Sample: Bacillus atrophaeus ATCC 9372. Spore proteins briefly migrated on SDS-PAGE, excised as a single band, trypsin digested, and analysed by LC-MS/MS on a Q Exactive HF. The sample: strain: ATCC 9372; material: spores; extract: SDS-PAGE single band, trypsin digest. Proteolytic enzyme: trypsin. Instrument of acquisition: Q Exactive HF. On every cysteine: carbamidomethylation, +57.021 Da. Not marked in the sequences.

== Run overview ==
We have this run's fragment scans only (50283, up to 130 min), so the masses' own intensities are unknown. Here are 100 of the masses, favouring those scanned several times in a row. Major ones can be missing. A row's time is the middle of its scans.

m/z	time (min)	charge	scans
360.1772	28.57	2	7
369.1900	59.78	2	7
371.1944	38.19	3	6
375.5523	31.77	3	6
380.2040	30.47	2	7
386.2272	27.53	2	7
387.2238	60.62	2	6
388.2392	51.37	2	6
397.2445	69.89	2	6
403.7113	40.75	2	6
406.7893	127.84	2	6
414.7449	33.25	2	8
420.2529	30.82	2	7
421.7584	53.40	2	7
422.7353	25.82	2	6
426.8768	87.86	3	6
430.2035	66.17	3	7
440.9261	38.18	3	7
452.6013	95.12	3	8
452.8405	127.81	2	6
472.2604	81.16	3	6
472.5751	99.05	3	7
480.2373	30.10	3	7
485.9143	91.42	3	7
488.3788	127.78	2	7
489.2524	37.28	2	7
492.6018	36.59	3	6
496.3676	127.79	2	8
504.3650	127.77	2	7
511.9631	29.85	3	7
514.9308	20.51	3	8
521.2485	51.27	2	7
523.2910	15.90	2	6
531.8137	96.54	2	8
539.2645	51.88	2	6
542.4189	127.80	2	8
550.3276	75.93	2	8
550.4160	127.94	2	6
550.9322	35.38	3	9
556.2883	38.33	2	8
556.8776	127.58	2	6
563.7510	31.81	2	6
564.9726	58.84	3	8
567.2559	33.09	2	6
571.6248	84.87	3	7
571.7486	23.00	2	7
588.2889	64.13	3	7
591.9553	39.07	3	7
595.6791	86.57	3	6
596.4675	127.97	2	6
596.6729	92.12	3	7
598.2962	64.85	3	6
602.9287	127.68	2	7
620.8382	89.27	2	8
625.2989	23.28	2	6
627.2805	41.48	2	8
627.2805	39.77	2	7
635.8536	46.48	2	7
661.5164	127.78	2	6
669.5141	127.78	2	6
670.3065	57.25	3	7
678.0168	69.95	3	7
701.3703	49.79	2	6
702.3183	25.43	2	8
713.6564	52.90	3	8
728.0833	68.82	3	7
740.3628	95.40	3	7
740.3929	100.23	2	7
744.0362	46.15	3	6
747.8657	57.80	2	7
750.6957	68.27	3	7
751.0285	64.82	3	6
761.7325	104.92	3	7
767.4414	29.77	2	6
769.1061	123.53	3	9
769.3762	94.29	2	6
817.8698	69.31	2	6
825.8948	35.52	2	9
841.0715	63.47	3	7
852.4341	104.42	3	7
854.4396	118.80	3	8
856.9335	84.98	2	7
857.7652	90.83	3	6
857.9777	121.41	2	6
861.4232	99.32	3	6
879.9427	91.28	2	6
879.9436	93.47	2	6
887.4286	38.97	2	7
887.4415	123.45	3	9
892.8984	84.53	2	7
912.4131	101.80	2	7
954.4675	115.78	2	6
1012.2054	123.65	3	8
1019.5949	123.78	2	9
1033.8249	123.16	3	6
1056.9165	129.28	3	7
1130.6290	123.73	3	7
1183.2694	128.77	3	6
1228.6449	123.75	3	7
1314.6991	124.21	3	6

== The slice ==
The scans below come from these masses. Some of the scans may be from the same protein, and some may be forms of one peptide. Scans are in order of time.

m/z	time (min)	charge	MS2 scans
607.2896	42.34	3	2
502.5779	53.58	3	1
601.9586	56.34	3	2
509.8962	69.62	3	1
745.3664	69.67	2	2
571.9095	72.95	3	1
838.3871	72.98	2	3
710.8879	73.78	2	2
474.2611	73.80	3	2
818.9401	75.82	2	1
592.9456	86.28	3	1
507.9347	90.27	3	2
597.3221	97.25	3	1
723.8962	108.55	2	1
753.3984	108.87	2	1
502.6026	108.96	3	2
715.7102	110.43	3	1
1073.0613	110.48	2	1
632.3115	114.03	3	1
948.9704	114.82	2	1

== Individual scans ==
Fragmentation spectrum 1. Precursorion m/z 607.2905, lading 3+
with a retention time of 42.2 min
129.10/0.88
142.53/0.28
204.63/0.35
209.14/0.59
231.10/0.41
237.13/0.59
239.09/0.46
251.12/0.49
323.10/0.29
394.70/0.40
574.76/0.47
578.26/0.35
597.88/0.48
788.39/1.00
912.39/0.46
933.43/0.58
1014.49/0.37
Top candidate: KAGVDM[Oxidation]TSPEPIEAACK
P(correct): 60%
Other possibilities: n/a
Source protein: Oligopeptidase F (BATR1942_03410, A0ABM5LV82), if the peptide is right
Fragment matches: y7 (788.39) | y1-H2O (129.10) | y7 2+ (394.70) | y9 (1014.49) | y5 (578.26)

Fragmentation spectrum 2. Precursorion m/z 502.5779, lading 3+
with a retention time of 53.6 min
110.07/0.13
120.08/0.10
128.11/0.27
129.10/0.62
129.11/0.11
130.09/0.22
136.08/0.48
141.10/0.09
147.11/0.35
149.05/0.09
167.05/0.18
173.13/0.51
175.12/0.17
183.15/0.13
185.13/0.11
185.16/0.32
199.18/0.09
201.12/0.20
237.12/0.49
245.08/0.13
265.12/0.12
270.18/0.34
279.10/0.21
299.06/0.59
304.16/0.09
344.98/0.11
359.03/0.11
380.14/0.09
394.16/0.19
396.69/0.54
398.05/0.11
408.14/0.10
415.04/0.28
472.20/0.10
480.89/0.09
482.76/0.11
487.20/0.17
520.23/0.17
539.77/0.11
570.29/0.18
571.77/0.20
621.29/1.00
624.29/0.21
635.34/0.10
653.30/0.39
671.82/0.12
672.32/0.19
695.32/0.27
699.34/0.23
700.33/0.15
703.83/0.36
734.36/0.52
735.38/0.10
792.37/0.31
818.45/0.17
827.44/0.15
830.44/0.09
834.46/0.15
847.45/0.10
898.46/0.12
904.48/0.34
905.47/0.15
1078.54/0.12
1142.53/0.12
Top candidate: VTYDEAKEYM[Oxidation]LK
P(correct): 99%
Other possibilities: n/a
Source protein: Oligopeptidase F (BATR1942_03410, A0ABM5LV82)
Fragment matches: y1-H2O (129.10) | a2 (173.13) | immonium Y (136.08) | y10 2+ (653.30) | y11 2+ (703.83) | y1 (147.11) | y11-NH3 2+ (695.32) | y5 (699.34) | y1-NH3 (130.09) | y9 2+ (571.77) | b2 (201.12) | y4 (570.29) | y6 (827.44) | y9 (1142.53) | y9-CH4SO (1078.54) | y7 (898.46) | y9-CH4SO 2+ (539.77) | internal YDE (408.14) | y5-CH4SO (635.34) | internal TYD (380.14)

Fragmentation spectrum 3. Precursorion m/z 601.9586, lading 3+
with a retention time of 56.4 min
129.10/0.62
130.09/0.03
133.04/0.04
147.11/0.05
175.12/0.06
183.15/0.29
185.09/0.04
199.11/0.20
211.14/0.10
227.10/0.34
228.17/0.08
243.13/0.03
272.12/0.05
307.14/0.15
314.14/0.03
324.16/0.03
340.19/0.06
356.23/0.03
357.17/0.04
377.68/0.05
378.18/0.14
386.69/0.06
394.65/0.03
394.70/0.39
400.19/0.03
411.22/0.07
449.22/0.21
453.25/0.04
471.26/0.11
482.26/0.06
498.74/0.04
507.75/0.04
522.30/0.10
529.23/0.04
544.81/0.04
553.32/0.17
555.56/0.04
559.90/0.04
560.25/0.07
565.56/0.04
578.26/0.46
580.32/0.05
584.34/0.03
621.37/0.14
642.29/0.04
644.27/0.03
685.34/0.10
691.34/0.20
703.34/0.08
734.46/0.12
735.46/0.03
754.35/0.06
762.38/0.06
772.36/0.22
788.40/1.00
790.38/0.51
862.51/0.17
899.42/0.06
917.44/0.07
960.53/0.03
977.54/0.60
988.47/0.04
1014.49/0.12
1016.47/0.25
Top candidate: KAGVDMTSPEPIEAACK
P(correct): 99%
Other possibilities: n/a
Source protein: Oligopeptidase F (BATR1942_03410, A0ABM5LV82)
Fragment matches: y7 (788.40) | y1-H2O (129.10) | b8 (790.38) | y5 (578.26) | y7 2+ (394.70) | internal PE (227.10) | internal PI-CO (183.15) | b10 (1016.47) | b8-H2O (772.36) | y4 (449.22) | y6 (691.34) | internal PE-CO (199.11) | y2 (307.14) | y3 (378.18) | y9 (1014.49) | b5 (471.26) | internal PI (211.14) | b7-H2O (685.34) | b7 (703.34) | y5-H2O (560.25) | y8 (917.44) | internal PIEA (411.22) | internal EPI (340.19) | b8-H2O 2+ (386.69) | internal PIEAA (482.26) | a8 (762.38) | y8-H2O (899.42) | y1 (147.11) | internal GVD (272.12) | internal SP (185.09) | immonium C(cam) (133.04) | y9 2+ (507.75) | y9-H2O 2+ (498.74) | a10 (988.47) | b5-H2O (453.25) | internal PIEAAC (642.29) | y1-NH3 (130.09) | b4 (356.23) | internal SPE (314.14) | internal IE (243.13) | internal PEP (324.16)

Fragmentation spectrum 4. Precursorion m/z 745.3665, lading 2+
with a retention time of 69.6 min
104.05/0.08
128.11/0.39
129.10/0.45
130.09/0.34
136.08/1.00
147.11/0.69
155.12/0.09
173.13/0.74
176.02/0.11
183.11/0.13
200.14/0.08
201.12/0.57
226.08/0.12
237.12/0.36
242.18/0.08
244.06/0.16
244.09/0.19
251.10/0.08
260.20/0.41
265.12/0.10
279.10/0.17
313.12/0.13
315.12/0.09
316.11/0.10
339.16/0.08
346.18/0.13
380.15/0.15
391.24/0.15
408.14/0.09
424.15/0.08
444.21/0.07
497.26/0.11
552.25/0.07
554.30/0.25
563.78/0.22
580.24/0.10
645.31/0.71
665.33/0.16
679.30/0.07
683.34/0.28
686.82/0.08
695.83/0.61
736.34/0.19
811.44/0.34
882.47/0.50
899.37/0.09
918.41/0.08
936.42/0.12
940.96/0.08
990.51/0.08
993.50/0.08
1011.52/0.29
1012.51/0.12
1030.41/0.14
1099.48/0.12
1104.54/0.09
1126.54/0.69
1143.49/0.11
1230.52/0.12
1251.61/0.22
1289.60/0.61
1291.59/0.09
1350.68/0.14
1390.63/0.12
Compared with scan 2, the neutral mass is about 15.99 Da lighter. Shared peaks include scan 2's b2 and y1. Shifted by that mass: that scan's y4 to 554.30, y5 to 683.34, y6 to 811.44, y7 to 882.47, y9 to 1126.54.
Top candidate: VTYDEAKEYMLK
P(correct): 99%
Other possibilities: n/a
Source protein: Oligopeptidase F (BATR1942_03410, A0ABM5LV82)
Fragment matches: immonium Y (136.08) | a2 (173.13) | y10 2+ (645.31) | y1 (147.11) | y9 (1126.54) | y11 2+ (695.83) | y10 (1289.60) | b2 (201.12) | y7 (882.47) | y1-H2O (129.10) | y2 (260.20) | internal TY-CO (237.12) | y6 (811.44) | y1-NH3 (130.09) | y8 (1011.52) | y5 (683.34) | y4 (554.30) | y9 2+ (563.78) | internal YD (279.10) | y5-H2O (665.33) | internal TYD (380.15) | y3 (391.24) | b2-H2O (183.11) | b3-H2O (346.18) | b8 (936.42) | b10 (1230.52) | b9 (1099.48) | y8-H2O 2+ (497.26) | internal DEA (316.11) | internal TY (265.12) | internal YDE (408.14) | y2-H2O (242.18) | y8-H2O (993.50) | y11-H2O 2+ (686.82) | internal AK (200.14) | b8-H2O (918.41) | internal YD-CO (251.10) | immonium M (104.05) | internal EYM (424.15) | b6 (679.30) | internal KEYM (552.25) | internal DEAK (444.21)

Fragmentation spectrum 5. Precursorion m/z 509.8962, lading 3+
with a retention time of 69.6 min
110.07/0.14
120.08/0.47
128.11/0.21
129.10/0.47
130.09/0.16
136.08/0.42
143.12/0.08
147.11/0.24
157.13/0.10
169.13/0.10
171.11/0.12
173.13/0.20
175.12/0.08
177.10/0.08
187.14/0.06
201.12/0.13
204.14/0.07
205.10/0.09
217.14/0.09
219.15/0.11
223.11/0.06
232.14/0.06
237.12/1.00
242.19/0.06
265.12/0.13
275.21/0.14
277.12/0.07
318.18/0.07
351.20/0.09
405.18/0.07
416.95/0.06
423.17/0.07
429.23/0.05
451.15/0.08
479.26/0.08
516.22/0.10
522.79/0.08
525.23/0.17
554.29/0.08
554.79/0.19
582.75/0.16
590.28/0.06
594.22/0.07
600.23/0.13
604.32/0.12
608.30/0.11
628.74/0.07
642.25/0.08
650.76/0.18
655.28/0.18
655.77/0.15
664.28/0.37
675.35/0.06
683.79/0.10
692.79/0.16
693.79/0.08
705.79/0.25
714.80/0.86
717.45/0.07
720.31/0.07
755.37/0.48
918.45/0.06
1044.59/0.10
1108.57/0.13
Relative to scan 4, this peptide measures about 37.95 Da heavier. Shared peaks include that scan's b2 and y1. Shifted by that mass, divided by the ion's charge: scan 4's y9 2+ to 582.75, y10 2+ to 664.28, y11 2+ to 714.80.
Top candidate: VTYDEAKEYMLK + a calcium ion in place of two protons (+37.947 Da) (site open)
P(correct): 90%
Other possibilities: n/a
Source protein: Oligopeptidase F (BATR1942_03410, A0ABM5LV82)
Fragment matches: y11 2+ (714.80) | y1-H2O (129.10) | immonium Y (136.08) | y10 2+ (664.28) | y11-H2O 2+ (705.79) | y1 (147.11) | a2 (173.13) | y8 2+ (525.23) | y9 2+ (582.75) | y1-NH3 (130.09) | y10-NH3 2+ (655.77) | b2 (201.12) | y8-H2O 2+ (516.22) | b7 2+ (423.17) | y2-H2O (242.19)

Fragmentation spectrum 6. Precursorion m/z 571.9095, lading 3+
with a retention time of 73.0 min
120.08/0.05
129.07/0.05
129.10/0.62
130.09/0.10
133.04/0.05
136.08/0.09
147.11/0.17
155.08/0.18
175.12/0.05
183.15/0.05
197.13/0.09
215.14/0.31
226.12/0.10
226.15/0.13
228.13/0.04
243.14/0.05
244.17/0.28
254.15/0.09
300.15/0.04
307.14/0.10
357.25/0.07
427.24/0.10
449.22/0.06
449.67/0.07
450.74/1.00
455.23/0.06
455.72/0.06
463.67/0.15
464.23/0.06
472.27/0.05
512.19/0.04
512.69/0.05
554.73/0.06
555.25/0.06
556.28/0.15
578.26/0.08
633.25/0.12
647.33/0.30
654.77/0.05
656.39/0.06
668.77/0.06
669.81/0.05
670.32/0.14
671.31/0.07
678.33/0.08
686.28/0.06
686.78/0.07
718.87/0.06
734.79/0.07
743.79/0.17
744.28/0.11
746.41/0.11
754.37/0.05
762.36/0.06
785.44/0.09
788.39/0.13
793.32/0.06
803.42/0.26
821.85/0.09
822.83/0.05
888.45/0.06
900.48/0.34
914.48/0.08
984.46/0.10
Against scan 3, the neutral mass is about 90.15 Da lighter. The peaks in common include scan 3's y1, y2, y4, y5 and y7.
Top candidate: AGVDMTSPEPIEAACK with a calcium ion in place of two protons (+37.947 Da) (unlocalised)
P(correct): 90%
Other possibilities: n/a
Source protein: Oligopeptidase F (BATR1942_03410, A0ABM5LV82)
Fragment matches: y1-H2O (129.10) | y13 2+ (743.79) | y1 (147.11) | y7 (788.39) | y2 (307.14) | y1-NH3 (130.09) | y15 2+ (821.85) | y5 (578.26) | y13-H2O 2+ (734.79) | y12 2+ M+1 (686.78) | y4 (449.22) | y12 2+ (686.28) | y14 2+ (793.32) | b2 (129.07) | immonium C(cam) (133.04) | b3 (228.13)

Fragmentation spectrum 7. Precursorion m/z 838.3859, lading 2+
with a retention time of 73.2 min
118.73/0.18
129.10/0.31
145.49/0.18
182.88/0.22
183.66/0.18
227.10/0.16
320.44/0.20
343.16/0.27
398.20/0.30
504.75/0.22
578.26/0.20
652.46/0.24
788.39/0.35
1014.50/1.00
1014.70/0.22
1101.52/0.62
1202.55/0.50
Relative to scan 3, this peptide measures about 128.10 Da lighter. Shared peaks include that scan's y5, y7 and y9. Shifted by that mass: that scan's b5 to 343.16 (b4 here).
Top candidate: AGVDMTSPEPIEAACK
P(correct): 90%
Other possibilities: n/a
Source protein: Oligopeptidase F (BATR1942_03410, A0ABM5LV82)
Fragment matches: y9 (1014.50) | y10 (1101.52) | y11 (1202.55) | y7 (788.39) | y1-H2O (129.10) | b4 (343.16) | y5 (578.26) | internal PE (227.10)

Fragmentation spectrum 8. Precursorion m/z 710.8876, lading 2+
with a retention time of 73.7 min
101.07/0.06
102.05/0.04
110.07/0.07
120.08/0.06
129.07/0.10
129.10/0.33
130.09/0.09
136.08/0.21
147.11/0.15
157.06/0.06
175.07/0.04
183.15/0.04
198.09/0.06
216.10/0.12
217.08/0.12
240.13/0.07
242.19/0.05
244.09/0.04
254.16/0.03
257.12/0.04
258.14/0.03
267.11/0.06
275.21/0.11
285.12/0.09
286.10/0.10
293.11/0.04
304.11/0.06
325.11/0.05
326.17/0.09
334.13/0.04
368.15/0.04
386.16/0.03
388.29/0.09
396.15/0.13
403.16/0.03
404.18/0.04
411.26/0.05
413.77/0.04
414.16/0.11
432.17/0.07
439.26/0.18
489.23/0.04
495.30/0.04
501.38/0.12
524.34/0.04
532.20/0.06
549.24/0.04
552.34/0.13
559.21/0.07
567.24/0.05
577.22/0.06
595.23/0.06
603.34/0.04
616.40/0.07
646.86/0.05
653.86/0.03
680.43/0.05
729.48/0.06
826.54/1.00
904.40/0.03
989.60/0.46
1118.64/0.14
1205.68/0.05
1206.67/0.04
Top candidate: AGSSEYPIDILKK
P(correct): 99%
Other possibilities: n/a
Source protein: Oligopeptidase F (BATR1942_03410, A0ABM5LV82)
Fragment matches: y7 (826.54) | y8 (989.60) | y1-H2O (129.10) | immonium Y (136.08) | internal PIDI (439.26) | y1 (147.11) | y9 (1118.64) | internal PIDIL (552.34) | y4 (501.38) | internal SE (217.08) | b3 (216.10) | b5-H2O (414.16) | y2 (275.21) | internal SSE-H2O (286.10) | b2 (129.07) | internal PID (326.17) | b4-H2O (285.12) | y1-NH3 (130.09) | y3 (388.29) | b5 (432.17) | y5 (616.40) | internal SS-H2O (157.06) | y6 (729.48) | b6-H2O (577.22) | internal SSE (304.11) | b3-H2O (198.09) | a2 (101.07) | b6 (595.23) | internal LK (242.19) | a6 (567.24) | y10 (1205.68) | y11 2+ (646.86) | immonium E (102.05) | y10 2+ (603.34) | y8 2+ (495.30) | a5 (404.18) | internal YPID (489.23) | internal EY (293.11) | internal SS (175.07) | y7 2+ (413.77)

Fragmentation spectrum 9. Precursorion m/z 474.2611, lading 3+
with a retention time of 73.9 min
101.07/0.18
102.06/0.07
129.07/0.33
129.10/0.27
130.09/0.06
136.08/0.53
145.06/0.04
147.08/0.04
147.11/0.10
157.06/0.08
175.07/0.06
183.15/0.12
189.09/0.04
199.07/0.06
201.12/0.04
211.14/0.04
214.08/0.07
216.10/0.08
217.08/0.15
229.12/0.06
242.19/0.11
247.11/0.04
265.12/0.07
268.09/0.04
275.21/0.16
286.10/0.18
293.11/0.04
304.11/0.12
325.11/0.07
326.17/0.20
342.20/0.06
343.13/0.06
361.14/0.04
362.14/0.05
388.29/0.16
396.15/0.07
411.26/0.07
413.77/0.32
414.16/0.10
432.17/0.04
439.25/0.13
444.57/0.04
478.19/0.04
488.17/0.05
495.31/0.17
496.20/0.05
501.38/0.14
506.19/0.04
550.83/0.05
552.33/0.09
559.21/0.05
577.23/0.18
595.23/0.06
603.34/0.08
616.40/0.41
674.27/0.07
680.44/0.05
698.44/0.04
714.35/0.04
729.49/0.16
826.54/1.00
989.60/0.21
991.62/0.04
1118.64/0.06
The same neutral mass as scan 8, in a different charge state and at about the same time. Recurring here: that scan's y5, y6, y7, y7 2+, y8, y8 2+, y9 and y10 2+.
Top candidate: AGSSEYPIDILKK
P(correct): 99%
Other possibilities: n/a
Source protein: Oligopeptidase F (BATR1942_03410, A0ABM5LV82)
Fragment matches: y7 (826.54) | immonium Y (136.08) | y5 (616.40) | b2 (129.07) | y7 2+ (413.77) | y1-H2O (129.10) | y8 (989.60) | internal PID (326.17) | b6-H2O (577.23) | internal SSE-H2O (286.10) | a2 (101.07) | y8 2+ (495.31) | y3 (388.29) | y6 (729.49) | y2 (275.21) | internal SE (217.08) | y4 (501.38) | internal PIDI (439.25) | internal PI-CO (183.15) | internal SSE (304.11) | internal LK (242.19) | b5-H2O (414.16) | y1 (147.11) | internal PIDIL (552.33) | internal SS-H2O (157.06) | b3 (216.10) | y10 2+ (603.34) | internal EY-CO (265.12) | immonium E (102.06) | b7-H2O (674.27) | internal SE-H2O (199.07) | y9 (1118.64) | y1-NH3 (130.09) | b6 (595.23) | internal IDI (342.20) | internal ID (229.12) | internal SS (175.07) | internal PIDILK (680.44) | y9-H2O 2+ (550.83) | internal SS-CO (147.08) | internal GSSE (361.14) | internal PI (211.14) | internal SE-CO (189.09) | internal EY (293.11) | internal ID-CO (201.12) | b5 (432.17) | internal GS (145.06)

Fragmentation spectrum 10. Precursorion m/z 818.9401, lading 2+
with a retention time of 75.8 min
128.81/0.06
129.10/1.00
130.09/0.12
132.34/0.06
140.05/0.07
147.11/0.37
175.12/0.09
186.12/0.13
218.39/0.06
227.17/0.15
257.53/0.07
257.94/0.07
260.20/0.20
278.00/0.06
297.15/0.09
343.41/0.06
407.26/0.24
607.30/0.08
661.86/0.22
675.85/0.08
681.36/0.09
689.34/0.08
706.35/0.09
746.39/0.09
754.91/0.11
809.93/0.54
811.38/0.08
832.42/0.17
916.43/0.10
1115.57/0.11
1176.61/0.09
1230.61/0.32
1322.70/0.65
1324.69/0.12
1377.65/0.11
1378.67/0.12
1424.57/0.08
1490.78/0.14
Top candidate: EGKPAVDRYVDFLK
P(correct): 90%
Other possibilities: n/a
Source protein: Oligopeptidase F (BATR1942_03410, A0ABM5LV82)
Fragment matches: y1-H2O (129.10) | y11 (1322.70) | prec-H2O 2+ (809.93) | y1 (147.11) | b11 (1230.61) | y3 (407.26) | y11 2+ (661.86) | y2 (260.20) | b13 (1490.78) | internal GK (186.12) | y1-NH3 (130.09) | b12 (1377.65) | b10 (1115.57) | b3-H2O (297.15) | b12 2+ (689.34) | b11-NH3 2+ (607.30)

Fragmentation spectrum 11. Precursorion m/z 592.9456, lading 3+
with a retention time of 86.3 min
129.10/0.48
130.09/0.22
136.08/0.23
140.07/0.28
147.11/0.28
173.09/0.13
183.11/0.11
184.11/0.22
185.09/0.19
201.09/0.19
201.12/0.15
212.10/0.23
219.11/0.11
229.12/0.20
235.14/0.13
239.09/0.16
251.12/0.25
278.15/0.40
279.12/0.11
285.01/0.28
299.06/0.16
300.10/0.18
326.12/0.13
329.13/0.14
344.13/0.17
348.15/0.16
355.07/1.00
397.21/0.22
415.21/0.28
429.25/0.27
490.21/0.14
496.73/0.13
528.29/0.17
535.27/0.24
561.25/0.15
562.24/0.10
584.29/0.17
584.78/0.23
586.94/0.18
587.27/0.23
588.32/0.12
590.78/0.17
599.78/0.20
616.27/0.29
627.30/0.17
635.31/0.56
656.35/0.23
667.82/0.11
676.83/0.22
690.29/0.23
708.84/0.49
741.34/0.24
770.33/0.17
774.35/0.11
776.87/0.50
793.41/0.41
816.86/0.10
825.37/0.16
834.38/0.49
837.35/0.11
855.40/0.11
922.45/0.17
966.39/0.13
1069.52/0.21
Top candidate: QTMFAEFEHQIHMK
P(correct): 99%
Other possibilities: n/a
Source protein: Oligopeptidase F (BATR1942_03410, A0ABM5LV82)
Fragment matches: y10 2+ (635.31) | y11 2+ (708.84) | y1-H2O (129.10) | y6 (793.41) | y2 (278.15) | b10-H2O 2+ (616.27) | y1 (147.11) | y3 (415.21) | internal MF-CO (251.12) | y8 2+ (535.27) | b12-H2O 2+ (741.34) | prec-NH3 3+ (587.27) | b2-H2O (212.10) | b6-H2O (690.29) | y5 (656.35) | y6 2+ (397.21) | y1-NH3 (130.09) | y8 (1069.52) | y9 2+ (599.78) | internal AE (201.09) | prec-H2O 3+ (586.94) | b3-NH3 (344.13) | y4 (528.29) | y7 (922.45) | y9-H2O 2+ (590.78) | internal FAE (348.15) | b5-H2O (561.25) | b4-H2O (490.21) | b8-H2O (966.39) | internal AE-CO (173.09) | internal FA (219.11) | y12 2+ (774.35) | b7-H2O (837.35) | internal MF (279.12) | b5-NH3 (562.24)

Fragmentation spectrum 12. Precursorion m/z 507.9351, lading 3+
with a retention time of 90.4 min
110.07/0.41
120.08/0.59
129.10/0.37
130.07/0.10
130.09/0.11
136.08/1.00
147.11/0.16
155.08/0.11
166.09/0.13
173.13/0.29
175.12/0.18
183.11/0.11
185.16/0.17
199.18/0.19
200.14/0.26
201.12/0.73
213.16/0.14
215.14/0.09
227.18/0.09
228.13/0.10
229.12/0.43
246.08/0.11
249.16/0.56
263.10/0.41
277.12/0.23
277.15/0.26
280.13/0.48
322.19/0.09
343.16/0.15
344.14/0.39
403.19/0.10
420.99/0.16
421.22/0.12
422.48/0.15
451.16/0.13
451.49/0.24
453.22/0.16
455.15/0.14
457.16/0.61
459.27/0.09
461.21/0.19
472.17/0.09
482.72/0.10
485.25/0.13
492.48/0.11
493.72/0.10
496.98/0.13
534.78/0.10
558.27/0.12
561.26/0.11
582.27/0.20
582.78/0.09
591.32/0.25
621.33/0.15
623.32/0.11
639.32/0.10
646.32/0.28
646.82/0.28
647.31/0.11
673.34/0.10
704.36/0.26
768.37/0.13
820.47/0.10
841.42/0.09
Top candidate: LYLLNHM[Oxidation]LEGFR
P(correct): 99%
Other possibilities: n/a
Source protein: Oligopeptidase F (BATR1942_03410, A0ABM5LV82)
Fragment matches: immonium Y (136.08) | immonium F (120.08) | a2 (249.16) | immonium H (110.07) | y6-CH4SO (704.36) | b2 (277.15) | y10-CH4SO 2+ (591.32) | y1 (175.12) | y7 2+ (453.22) | y5 (621.33) | y6 (768.37) | y7-CH4SO 2+ (421.22) | y9-NH3 2+ (558.27) | y10 2+ (623.32) | y7-CH4SO (841.42) | y2 (322.19)

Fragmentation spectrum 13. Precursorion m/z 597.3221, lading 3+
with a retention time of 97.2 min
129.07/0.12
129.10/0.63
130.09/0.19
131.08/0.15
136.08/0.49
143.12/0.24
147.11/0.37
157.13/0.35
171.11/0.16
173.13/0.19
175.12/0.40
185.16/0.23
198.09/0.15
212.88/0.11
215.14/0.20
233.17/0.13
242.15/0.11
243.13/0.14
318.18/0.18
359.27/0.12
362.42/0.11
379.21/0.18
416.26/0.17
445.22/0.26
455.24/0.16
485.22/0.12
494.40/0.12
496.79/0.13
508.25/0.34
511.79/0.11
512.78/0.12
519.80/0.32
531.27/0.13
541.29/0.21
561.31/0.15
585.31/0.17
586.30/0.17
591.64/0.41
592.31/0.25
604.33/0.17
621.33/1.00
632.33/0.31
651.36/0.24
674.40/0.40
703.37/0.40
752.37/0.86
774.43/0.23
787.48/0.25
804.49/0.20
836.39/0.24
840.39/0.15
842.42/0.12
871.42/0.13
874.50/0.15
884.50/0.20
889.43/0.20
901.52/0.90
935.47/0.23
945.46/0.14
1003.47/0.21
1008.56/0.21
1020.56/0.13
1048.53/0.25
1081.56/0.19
Top candidate: QRLYLLNHMLEGFR
P(correct): 99%
Other possibilities: n/a
Source protein: Oligopeptidase F (BATR1942_03410, A0ABM5LV82)
Fragment matches: y5 (621.33) | b7 (901.52) | y6 (752.37) | immonium Y (136.08) | prec-NH3 3+ (591.64) | b5 (674.40) | y1 (175.12) | y4 (508.25) | b8 2+ (519.80) | y7 2+ (445.22) | b6 (787.48) | y8 (1003.47) | y7 (889.43) | b7-NH3 (884.50) | internal LE-CO (215.14) | y3 (379.21) | b9 2+ (585.31) | b4 (561.31) | internal LE (243.13) | y7-H2O (871.42) | b8-H2O (1020.56)

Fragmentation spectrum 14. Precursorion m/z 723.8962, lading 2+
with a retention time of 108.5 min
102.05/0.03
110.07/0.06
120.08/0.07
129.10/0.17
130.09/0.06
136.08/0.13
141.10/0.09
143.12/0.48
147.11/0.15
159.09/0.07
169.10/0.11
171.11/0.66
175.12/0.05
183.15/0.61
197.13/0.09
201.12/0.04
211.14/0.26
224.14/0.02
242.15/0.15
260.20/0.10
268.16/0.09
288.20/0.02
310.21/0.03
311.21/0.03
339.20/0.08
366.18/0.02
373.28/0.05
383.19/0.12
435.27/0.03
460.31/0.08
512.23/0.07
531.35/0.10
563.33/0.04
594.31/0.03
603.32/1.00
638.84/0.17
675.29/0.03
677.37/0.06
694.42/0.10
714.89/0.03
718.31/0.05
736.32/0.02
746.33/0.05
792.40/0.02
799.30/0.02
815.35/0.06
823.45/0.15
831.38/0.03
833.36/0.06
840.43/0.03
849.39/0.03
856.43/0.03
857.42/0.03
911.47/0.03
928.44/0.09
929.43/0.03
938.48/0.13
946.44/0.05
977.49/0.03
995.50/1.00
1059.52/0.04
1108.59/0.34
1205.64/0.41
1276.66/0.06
Top candidate: GLAPLGDEYASILK
P(correct): 99%
Other possibilities: n/a
Source protein: Oligopeptidase F (BATR1942_03410, A0ABM5LV82)
Fragment matches: y9 (995.50) | y11 2+ (603.32) | b2 (171.11) | internal PL-CO (183.15) | a2 (143.12) | y11 (1205.64) | y10 (1108.59) | internal PL (211.14) | y1-H2O (129.10) | y12 2+ (638.84) | b3 (242.15) | y1 (147.11) | y7 (823.45) | immonium Y (136.08) | y8 (938.48) | internal PLGD (383.19) | internal AP (169.10) | y2 (260.20) | y6 (694.42) | y5 (531.35) | internal PLG (268.16) | internal AP-CO (141.10) | y4 (460.31) | b4 (339.20) | internal PLGDE (512.23) | y1-NH3 (130.09) | y3 (373.28) | internal SI (201.12) | immonium E (102.05) | internal PLGDEY (675.29) | prec-H2O 2+ (714.89) | a4 (311.21) | y11-H2O 2+ (594.31) | y9-H2O (977.49) | b3-H2O (224.14)

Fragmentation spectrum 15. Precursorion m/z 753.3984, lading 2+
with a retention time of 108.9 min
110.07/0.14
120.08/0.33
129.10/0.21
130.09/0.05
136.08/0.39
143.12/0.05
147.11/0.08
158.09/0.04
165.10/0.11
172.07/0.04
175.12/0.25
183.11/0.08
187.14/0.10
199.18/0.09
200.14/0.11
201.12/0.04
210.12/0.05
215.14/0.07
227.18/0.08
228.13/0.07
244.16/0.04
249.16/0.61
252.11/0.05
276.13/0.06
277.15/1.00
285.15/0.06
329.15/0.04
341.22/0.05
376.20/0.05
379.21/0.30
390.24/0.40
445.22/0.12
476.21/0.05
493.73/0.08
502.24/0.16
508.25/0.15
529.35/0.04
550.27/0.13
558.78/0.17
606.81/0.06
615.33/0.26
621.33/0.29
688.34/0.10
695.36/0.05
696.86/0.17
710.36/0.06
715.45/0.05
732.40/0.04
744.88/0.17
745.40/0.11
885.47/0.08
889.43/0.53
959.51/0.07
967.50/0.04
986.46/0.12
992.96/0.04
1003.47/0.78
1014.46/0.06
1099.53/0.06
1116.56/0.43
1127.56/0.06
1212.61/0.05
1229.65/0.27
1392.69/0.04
Compared with scan 12, this peptide measures about 16.00 Da lighter. Recurring here: scan 12's b2, y1 and y5. Shifted by that mass, divided by the ion's charge: that scan's y7 2+ to 445.22, y10 2+ to 615.33.
Top candidate: LYLLNHMLEGFR
P(correct): 99%
Other possibilities: n/a
Source protein: Oligopeptidase F (BATR1942_03410, A0ABM5LV82)
Fragment matches: b2 (277.15) | y8 (1003.47) | a2 (249.16) | y7 (889.43) | y9 (1116.56) | b3 (390.24) | immonium Y (136.08) | immonium F (120.08) | y3 (379.21) | y5 (621.33) | y10 (1229.65) | y10 2+ (615.33) | y1 (175.12) | y11 2+ (696.86) | prec-NH3 2+ (744.88) | y9 2+ (558.78) | y8 2+ (502.24) | y4 (508.25) | immonium H (110.07) | y9-NH3 2+ (550.27) | y7 2+ (445.22) | y8-NH3 (986.46) | internal LN-CO (200.14) | y11-NH3 2+ (688.34) | internal LL-CO (199.18) | y8-NH3 2+ (493.73) | b7 (885.47) | internal LL (227.18) | internal LN (228.13) | y10-NH3 2+ (606.81) | y9-NH3 (1099.53) | internal NH (252.11) | y10-NH3 (1212.61) | internal LLN (341.22) | y11 (1392.69) | y1-NH3 (158.09)

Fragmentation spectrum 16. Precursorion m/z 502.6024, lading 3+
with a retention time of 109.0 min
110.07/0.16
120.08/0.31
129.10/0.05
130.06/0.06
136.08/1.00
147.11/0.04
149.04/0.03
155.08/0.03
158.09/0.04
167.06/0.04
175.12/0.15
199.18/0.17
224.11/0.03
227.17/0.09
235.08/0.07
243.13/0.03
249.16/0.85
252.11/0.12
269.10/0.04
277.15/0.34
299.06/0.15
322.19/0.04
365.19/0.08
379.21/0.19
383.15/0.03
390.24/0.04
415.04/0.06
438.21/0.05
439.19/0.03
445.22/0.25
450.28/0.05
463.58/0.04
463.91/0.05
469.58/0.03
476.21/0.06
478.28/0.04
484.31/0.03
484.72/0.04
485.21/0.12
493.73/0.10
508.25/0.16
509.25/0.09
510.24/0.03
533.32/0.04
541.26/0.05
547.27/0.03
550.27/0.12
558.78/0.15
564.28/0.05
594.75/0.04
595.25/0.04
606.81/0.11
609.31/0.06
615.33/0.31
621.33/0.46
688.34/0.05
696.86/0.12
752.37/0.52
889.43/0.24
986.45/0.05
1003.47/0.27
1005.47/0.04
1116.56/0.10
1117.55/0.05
Same neutral mass as scan 15, at another charge and at about the same time. Recurring here: that scan's y5, y7, y7 2+, y8, y9, y9 2+, y10 2+ and y11 2+.
Top candidate: LYLLNHMLEGFR
P(correct): 99%
Other possibilities: n/a
Source protein: Oligopeptidase F (BATR1942_03410, A0ABM5LV82)
Fragment matches: immonium Y (136.08) | a2 (249.16) | y6 (752.37) | y5 (621.33) | b2 (277.15) | immonium F (120.08) | y10 2+ (615.33) | y8 (1003.47) | y7 2+ (445.22) | y7 (889.43) | y3 (379.21) | internal LL-CO (199.18) | y4 (508.25) | immonium H (110.07) | y9 2+ (558.78) | y1 (175.12) | y9-NH3 2+ (550.27) | internal NH (252.11) | y11 2+ (696.86) | y10-NH3 2+ (606.81) | y9 (1116.56) | y8-NH3 2+ (493.73) | internal LL (227.17) | internal LNH (365.19) | y11-NH3 2+ (688.34) | y8-NH3 (986.45) | b3 (390.24) | internal HM (269.10) | y1-NH3 (158.09) | y2 (322.19) | internal NH-CO (224.11) | internal LE (243.13)

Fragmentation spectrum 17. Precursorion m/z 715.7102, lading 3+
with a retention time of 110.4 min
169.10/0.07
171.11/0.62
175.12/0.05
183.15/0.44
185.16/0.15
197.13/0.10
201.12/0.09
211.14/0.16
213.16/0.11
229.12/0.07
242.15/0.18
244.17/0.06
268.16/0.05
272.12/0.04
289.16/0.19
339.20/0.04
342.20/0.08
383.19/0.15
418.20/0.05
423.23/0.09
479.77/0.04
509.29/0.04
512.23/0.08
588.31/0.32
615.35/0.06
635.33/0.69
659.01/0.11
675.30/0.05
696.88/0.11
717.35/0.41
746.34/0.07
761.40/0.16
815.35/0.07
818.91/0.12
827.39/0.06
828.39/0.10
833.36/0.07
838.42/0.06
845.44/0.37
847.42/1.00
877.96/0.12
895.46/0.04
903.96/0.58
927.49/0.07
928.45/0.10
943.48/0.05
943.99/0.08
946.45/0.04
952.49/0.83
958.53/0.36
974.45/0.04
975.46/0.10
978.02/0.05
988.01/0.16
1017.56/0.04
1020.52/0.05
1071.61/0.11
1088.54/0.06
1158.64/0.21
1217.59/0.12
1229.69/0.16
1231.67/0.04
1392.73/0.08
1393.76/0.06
Compared with scan 14, this peptide measures about 698.33 Da heavier. Recurring here: scan 14's b2, b3 and b4. Shifted by that mass: that scan's y1 to 845.44 (y7 here), y2 to 958.53 (y8 here), y3 to 1071.61 (y9 here), y4 to 1158.64 (y10 here), y5 to 1229.69 (y11 here).
Top candidate: GLAPLGDEYASILKEGLENR
P(correct): 99%
Other possibilities: n/a
Source protein: Oligopeptidase F (BATR1942_03410, A0ABM5LV82)
Fragment matches: y15 2+ (847.42) | y17 2+ (952.49) | y17 3+ (635.33) | b2 (171.11) | y16 2+ (903.96) | internal PL-CO (183.15) | y6 (717.35) | y7 (845.44) | y8 (958.53) | y5 (588.31) | y10 (1158.64) | y2 (289.16) | b3 (242.15) | y18 2+ (988.01) | y13 2+ (761.40) | y11 (1229.69) | internal PL (211.14) | internal PLGD (383.19) | y14 2+ (818.91) | y12 2+ (696.88) | y9 (1071.61) | y18 3+ (659.01) | y7 2+ (423.23) | internal SI (201.12) | internal PLGDE (512.23) | internal AP (169.10) | y11 2+ (615.35) | y15-H2O 2+ (838.42) | y3 (418.20) | y17-H2O 2+ (943.48) | internal PLG (268.16) | internal PLGDEY (675.30) | y1 (175.12) | b4 (339.20) | y8 2+ (479.77)

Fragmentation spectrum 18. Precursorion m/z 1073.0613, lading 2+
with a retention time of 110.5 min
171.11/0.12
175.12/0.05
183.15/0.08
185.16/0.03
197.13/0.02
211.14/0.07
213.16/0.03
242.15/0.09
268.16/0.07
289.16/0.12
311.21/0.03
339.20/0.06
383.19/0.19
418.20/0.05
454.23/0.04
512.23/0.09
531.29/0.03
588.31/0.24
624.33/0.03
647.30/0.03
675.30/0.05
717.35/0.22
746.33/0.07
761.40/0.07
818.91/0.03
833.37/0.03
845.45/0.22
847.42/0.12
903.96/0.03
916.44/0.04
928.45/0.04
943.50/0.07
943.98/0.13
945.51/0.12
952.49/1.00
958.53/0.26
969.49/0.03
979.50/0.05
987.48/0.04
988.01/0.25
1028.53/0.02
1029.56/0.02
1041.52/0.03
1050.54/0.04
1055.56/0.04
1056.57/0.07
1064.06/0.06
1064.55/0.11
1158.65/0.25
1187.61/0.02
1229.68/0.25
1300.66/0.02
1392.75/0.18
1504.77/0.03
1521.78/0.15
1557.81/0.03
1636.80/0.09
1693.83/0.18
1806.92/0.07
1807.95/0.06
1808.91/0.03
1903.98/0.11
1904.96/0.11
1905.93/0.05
The same neutral mass as scan 17, at another charge and at about the same time. Shared peaks include that scan's y10, y11, y13 2+, y14 2+, y15 2+, y16 2+, y17 2+ and y18 2+.
Top candidate: GLAPLGDEYASILKEGLENR
P(correct): 99%
Other possibilities: n/a
Source protein: Oligopeptidase F (BATR1942_03410, A0ABM5LV82)
Fragment matches: y17 2+ (952.49) | y8 (958.53) | y18 2+ (988.01) | y10 (1158.65) | y11 (1229.68) | y5 (588.31) | y7 (845.45) | y6 (717.35) | internal PLGD (383.19) | y12 (1392.75) | y15 (1693.83) | y13 (1521.78) | y17-NH3 2+ (943.98) | y2 (289.16) | y15 2+ (847.42) | b2 (171.11) | y17 (1903.98) | prec-NH3 2+ (1064.55) | internal PLGDE (512.23) | y14 (1636.80) | b3 (242.15) | internal PL-CO (183.15) | y13 2+ (761.40) | internal PLG (268.16) | y16 (1806.92) | internal PL (211.14) | b4 (339.20) | prec-H2O 2+ (1064.06) | internal PLGDEY (675.30) | y1 (175.12) | y18-NH3 2+ (979.50) | y3 (418.20) | b10 (987.48) | b9 (916.44) | y16 2+ (903.96) | b15 (1557.81) | y4 (531.29) | y14 2+ (818.91) | b7 (624.33) | y13-NH3 (1504.77) | b13 (1300.66)

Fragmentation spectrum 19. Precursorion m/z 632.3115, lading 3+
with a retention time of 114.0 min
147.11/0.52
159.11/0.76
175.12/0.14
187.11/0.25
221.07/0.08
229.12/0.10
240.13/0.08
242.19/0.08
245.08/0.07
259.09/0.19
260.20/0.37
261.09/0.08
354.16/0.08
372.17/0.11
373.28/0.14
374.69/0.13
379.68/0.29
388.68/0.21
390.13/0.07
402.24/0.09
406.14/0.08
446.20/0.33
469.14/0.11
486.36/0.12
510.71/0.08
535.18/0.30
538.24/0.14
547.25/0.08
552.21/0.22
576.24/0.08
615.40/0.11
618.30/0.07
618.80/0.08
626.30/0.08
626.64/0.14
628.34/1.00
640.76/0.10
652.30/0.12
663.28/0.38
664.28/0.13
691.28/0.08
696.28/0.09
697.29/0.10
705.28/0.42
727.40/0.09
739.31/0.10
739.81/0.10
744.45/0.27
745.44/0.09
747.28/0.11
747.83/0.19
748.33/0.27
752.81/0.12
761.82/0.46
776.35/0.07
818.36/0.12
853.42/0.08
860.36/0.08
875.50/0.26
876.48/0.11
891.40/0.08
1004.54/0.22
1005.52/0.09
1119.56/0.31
Top candidate: M[Oxidation]FE[Dehydrated]EKLDEMEELLLK
P(correct): 65%
Other possibilities: M[Oxidation]FEE[Dehydrated]KLDEMEELLLK, 25%
Too few site-determining ions to place the modification firmly.
Source protein: Oligopeptidase F (BATR1942_03410, A0ABM5LV82)
Fragment matches, taking the likeliest candidate: y1 (147.11) | b12 2+ (761.82) | b11 2+ (705.28) | b5 (663.28) | y2 (260.20) | b7 2+ (446.20) | y9 (1119.56) | b4 (535.18) | b6-H2O 2+ (379.68) | y6 (744.45) | y7 (875.50) | y8 (1004.54) | b6 2+ (388.68) | internal EE (259.09) | prec-NH3 3+ (626.64) | y3 (373.28) | y4 (486.36) | b13 2+ (818.36) | b12-H2O 2+ (752.81) | internal EEL (372.17) | y5 (615.40) | internal LD (229.12) | b10 2+ (640.76) | b11-H2O 2+ (696.28) | b9 2+ (576.24) | y2-H2O (242.19) | b3 (406.14) | internal EEL-H2O (354.16) | internal EM (261.09) | prec-H2O 3+ (626.30) | b7 (891.40) | b8 2+ (510.71) | internal DE (245.08) | b6 (776.35) | internal EME (390.13)

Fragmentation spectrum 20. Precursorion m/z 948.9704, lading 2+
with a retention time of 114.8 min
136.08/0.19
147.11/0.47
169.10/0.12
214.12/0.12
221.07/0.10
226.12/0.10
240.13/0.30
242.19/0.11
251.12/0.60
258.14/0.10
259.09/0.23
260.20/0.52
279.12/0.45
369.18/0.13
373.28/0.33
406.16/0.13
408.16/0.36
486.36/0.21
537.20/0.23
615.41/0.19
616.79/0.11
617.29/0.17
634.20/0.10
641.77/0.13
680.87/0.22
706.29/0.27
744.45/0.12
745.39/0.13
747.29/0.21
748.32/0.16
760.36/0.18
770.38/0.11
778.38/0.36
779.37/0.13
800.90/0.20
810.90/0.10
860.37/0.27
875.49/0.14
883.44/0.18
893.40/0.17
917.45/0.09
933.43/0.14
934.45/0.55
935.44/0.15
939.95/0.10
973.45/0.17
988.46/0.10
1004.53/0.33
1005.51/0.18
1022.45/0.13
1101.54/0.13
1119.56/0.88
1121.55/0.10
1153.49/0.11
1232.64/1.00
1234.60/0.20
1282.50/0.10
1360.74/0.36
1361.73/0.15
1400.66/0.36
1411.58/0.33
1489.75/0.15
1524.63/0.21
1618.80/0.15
Top candidate: MFEEKLDEMEELLLK
P(correct): 99%
Other possibilities: n/a
Source protein: Oligopeptidase F (BATR1942_03410, A0ABM5LV82)
Fragment matches: y10 (1232.64) | y9 (1119.56) | a2 (251.12) | y2 (260.20) | y1 (147.11) | b2 (279.12) | b6 (778.38) | b3 (408.16) | y11 (1360.74) | y8 (1004.53) | y3 (373.28) | b11 (1411.58) | internal EK-H2O (240.13) | b11 2+ (706.29) | b4 (537.20) | internal EE (259.09) | y11 2+ (680.87) | y4 (486.36) | y13-H2O 2+ (800.90) | y5 (615.41) | y14 2+ (883.44) | b6-H2O (760.36) | b7 (893.40) | y12 (1489.75) | y13 (1618.80) | y7 (875.49) | y9-H2O (1101.54) | internal FEE (406.16) | b10 2+ (641.77) | y12 2+ (745.39) | b8 (1022.45) | y6 (744.45) | b9 (1153.49) | y2-H2O (242.19) | internal EK (258.14) | prec-H2O 2+ (939.95)

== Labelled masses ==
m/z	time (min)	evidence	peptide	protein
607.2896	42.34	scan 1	KAGVDM[Oxidation]TSPEPIEAACK (uncertain)	Oligopeptidase F (A0ABM5LV82), if the peptide is right
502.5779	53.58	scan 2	VTYDEAKEYM[Oxidation]LK	Oligopeptidase F (A0ABM5LV82)
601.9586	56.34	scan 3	KAGVDMTSPEPIEAACK	Oligopeptidase F (A0ABM5LV82)
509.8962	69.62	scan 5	VTYDEAKEYMLK plus a calcium ion in place of two protons (+37.947 Da), site not determined	Oligopeptidase F (A0ABM5LV82)
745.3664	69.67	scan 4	VTYDEAKEYMLK	Oligopeptidase F (A0ABM5LV82)
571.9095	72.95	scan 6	AGVDMTSPEPIEAACK, carrying a calcium ion in place of two protons (+37.947 Da) at an undetermined site	Oligopeptidase F (A0ABM5LV82)
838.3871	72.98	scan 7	AGVDMTSPEPIEAACK	Oligopeptidase F (A0ABM5LV82)
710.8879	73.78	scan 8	AGSSEYPIDILKK	Oligopeptidase F (A0ABM5LV82)
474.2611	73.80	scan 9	AGSSEYPIDILKK	Oligopeptidase F (A0ABM5LV82)
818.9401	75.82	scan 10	EGKPAVDRYVDFLK	Oligopeptidase F (A0ABM5LV82)
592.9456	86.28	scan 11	QTMFAEFEHQIHMK	Oligopeptidase F (A0ABM5LV82)
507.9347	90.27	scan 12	LYLLNHM[Oxidation]LEGFR	Oligopeptidase F (A0ABM5LV82)
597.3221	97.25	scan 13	QRLYLLNHMLEGFR	Oligopeptidase F (A0ABM5LV82)
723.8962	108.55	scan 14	GLAPLGDEYASILK	Oligopeptidase F (A0ABM5LV82)
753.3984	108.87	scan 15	LYLLNHMLEGFR	Oligopeptidase F (A0ABM5LV82)
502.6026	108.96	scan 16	LYLLNHMLEGFR	Oligopeptidase F (A0ABM5LV82)
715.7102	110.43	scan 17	GLAPLGDEYASILKEGLENR	Oligopeptidase F (A0ABM5LV82)
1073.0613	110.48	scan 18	GLAPLGDEYASILKEGLENR	Oligopeptidase F (A0ABM5LV82)
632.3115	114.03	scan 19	M[Oxidation]FE[Dehydrated]EKLDEMEELLLK (site uncertain)	Oligopeptidase F (A0ABM5LV82)
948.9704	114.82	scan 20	MFEEKLDEMEELLLK	Oligopeptidase F (A0ABM5LV82)

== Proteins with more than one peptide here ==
- Scans 2, 3, 4, 5, 6, 7, 8, 9, 10, 11, 12, 13, 14, 15, 16, 17, 18, 19 and 20: 11 peptides of Oligopeptidase F (BATR1942_03410, A0ABM5LV82). These scans cover residues 383-414, 507-520, 526-539 and 609-666 of its 670 residues. Scan 1 may belong here too.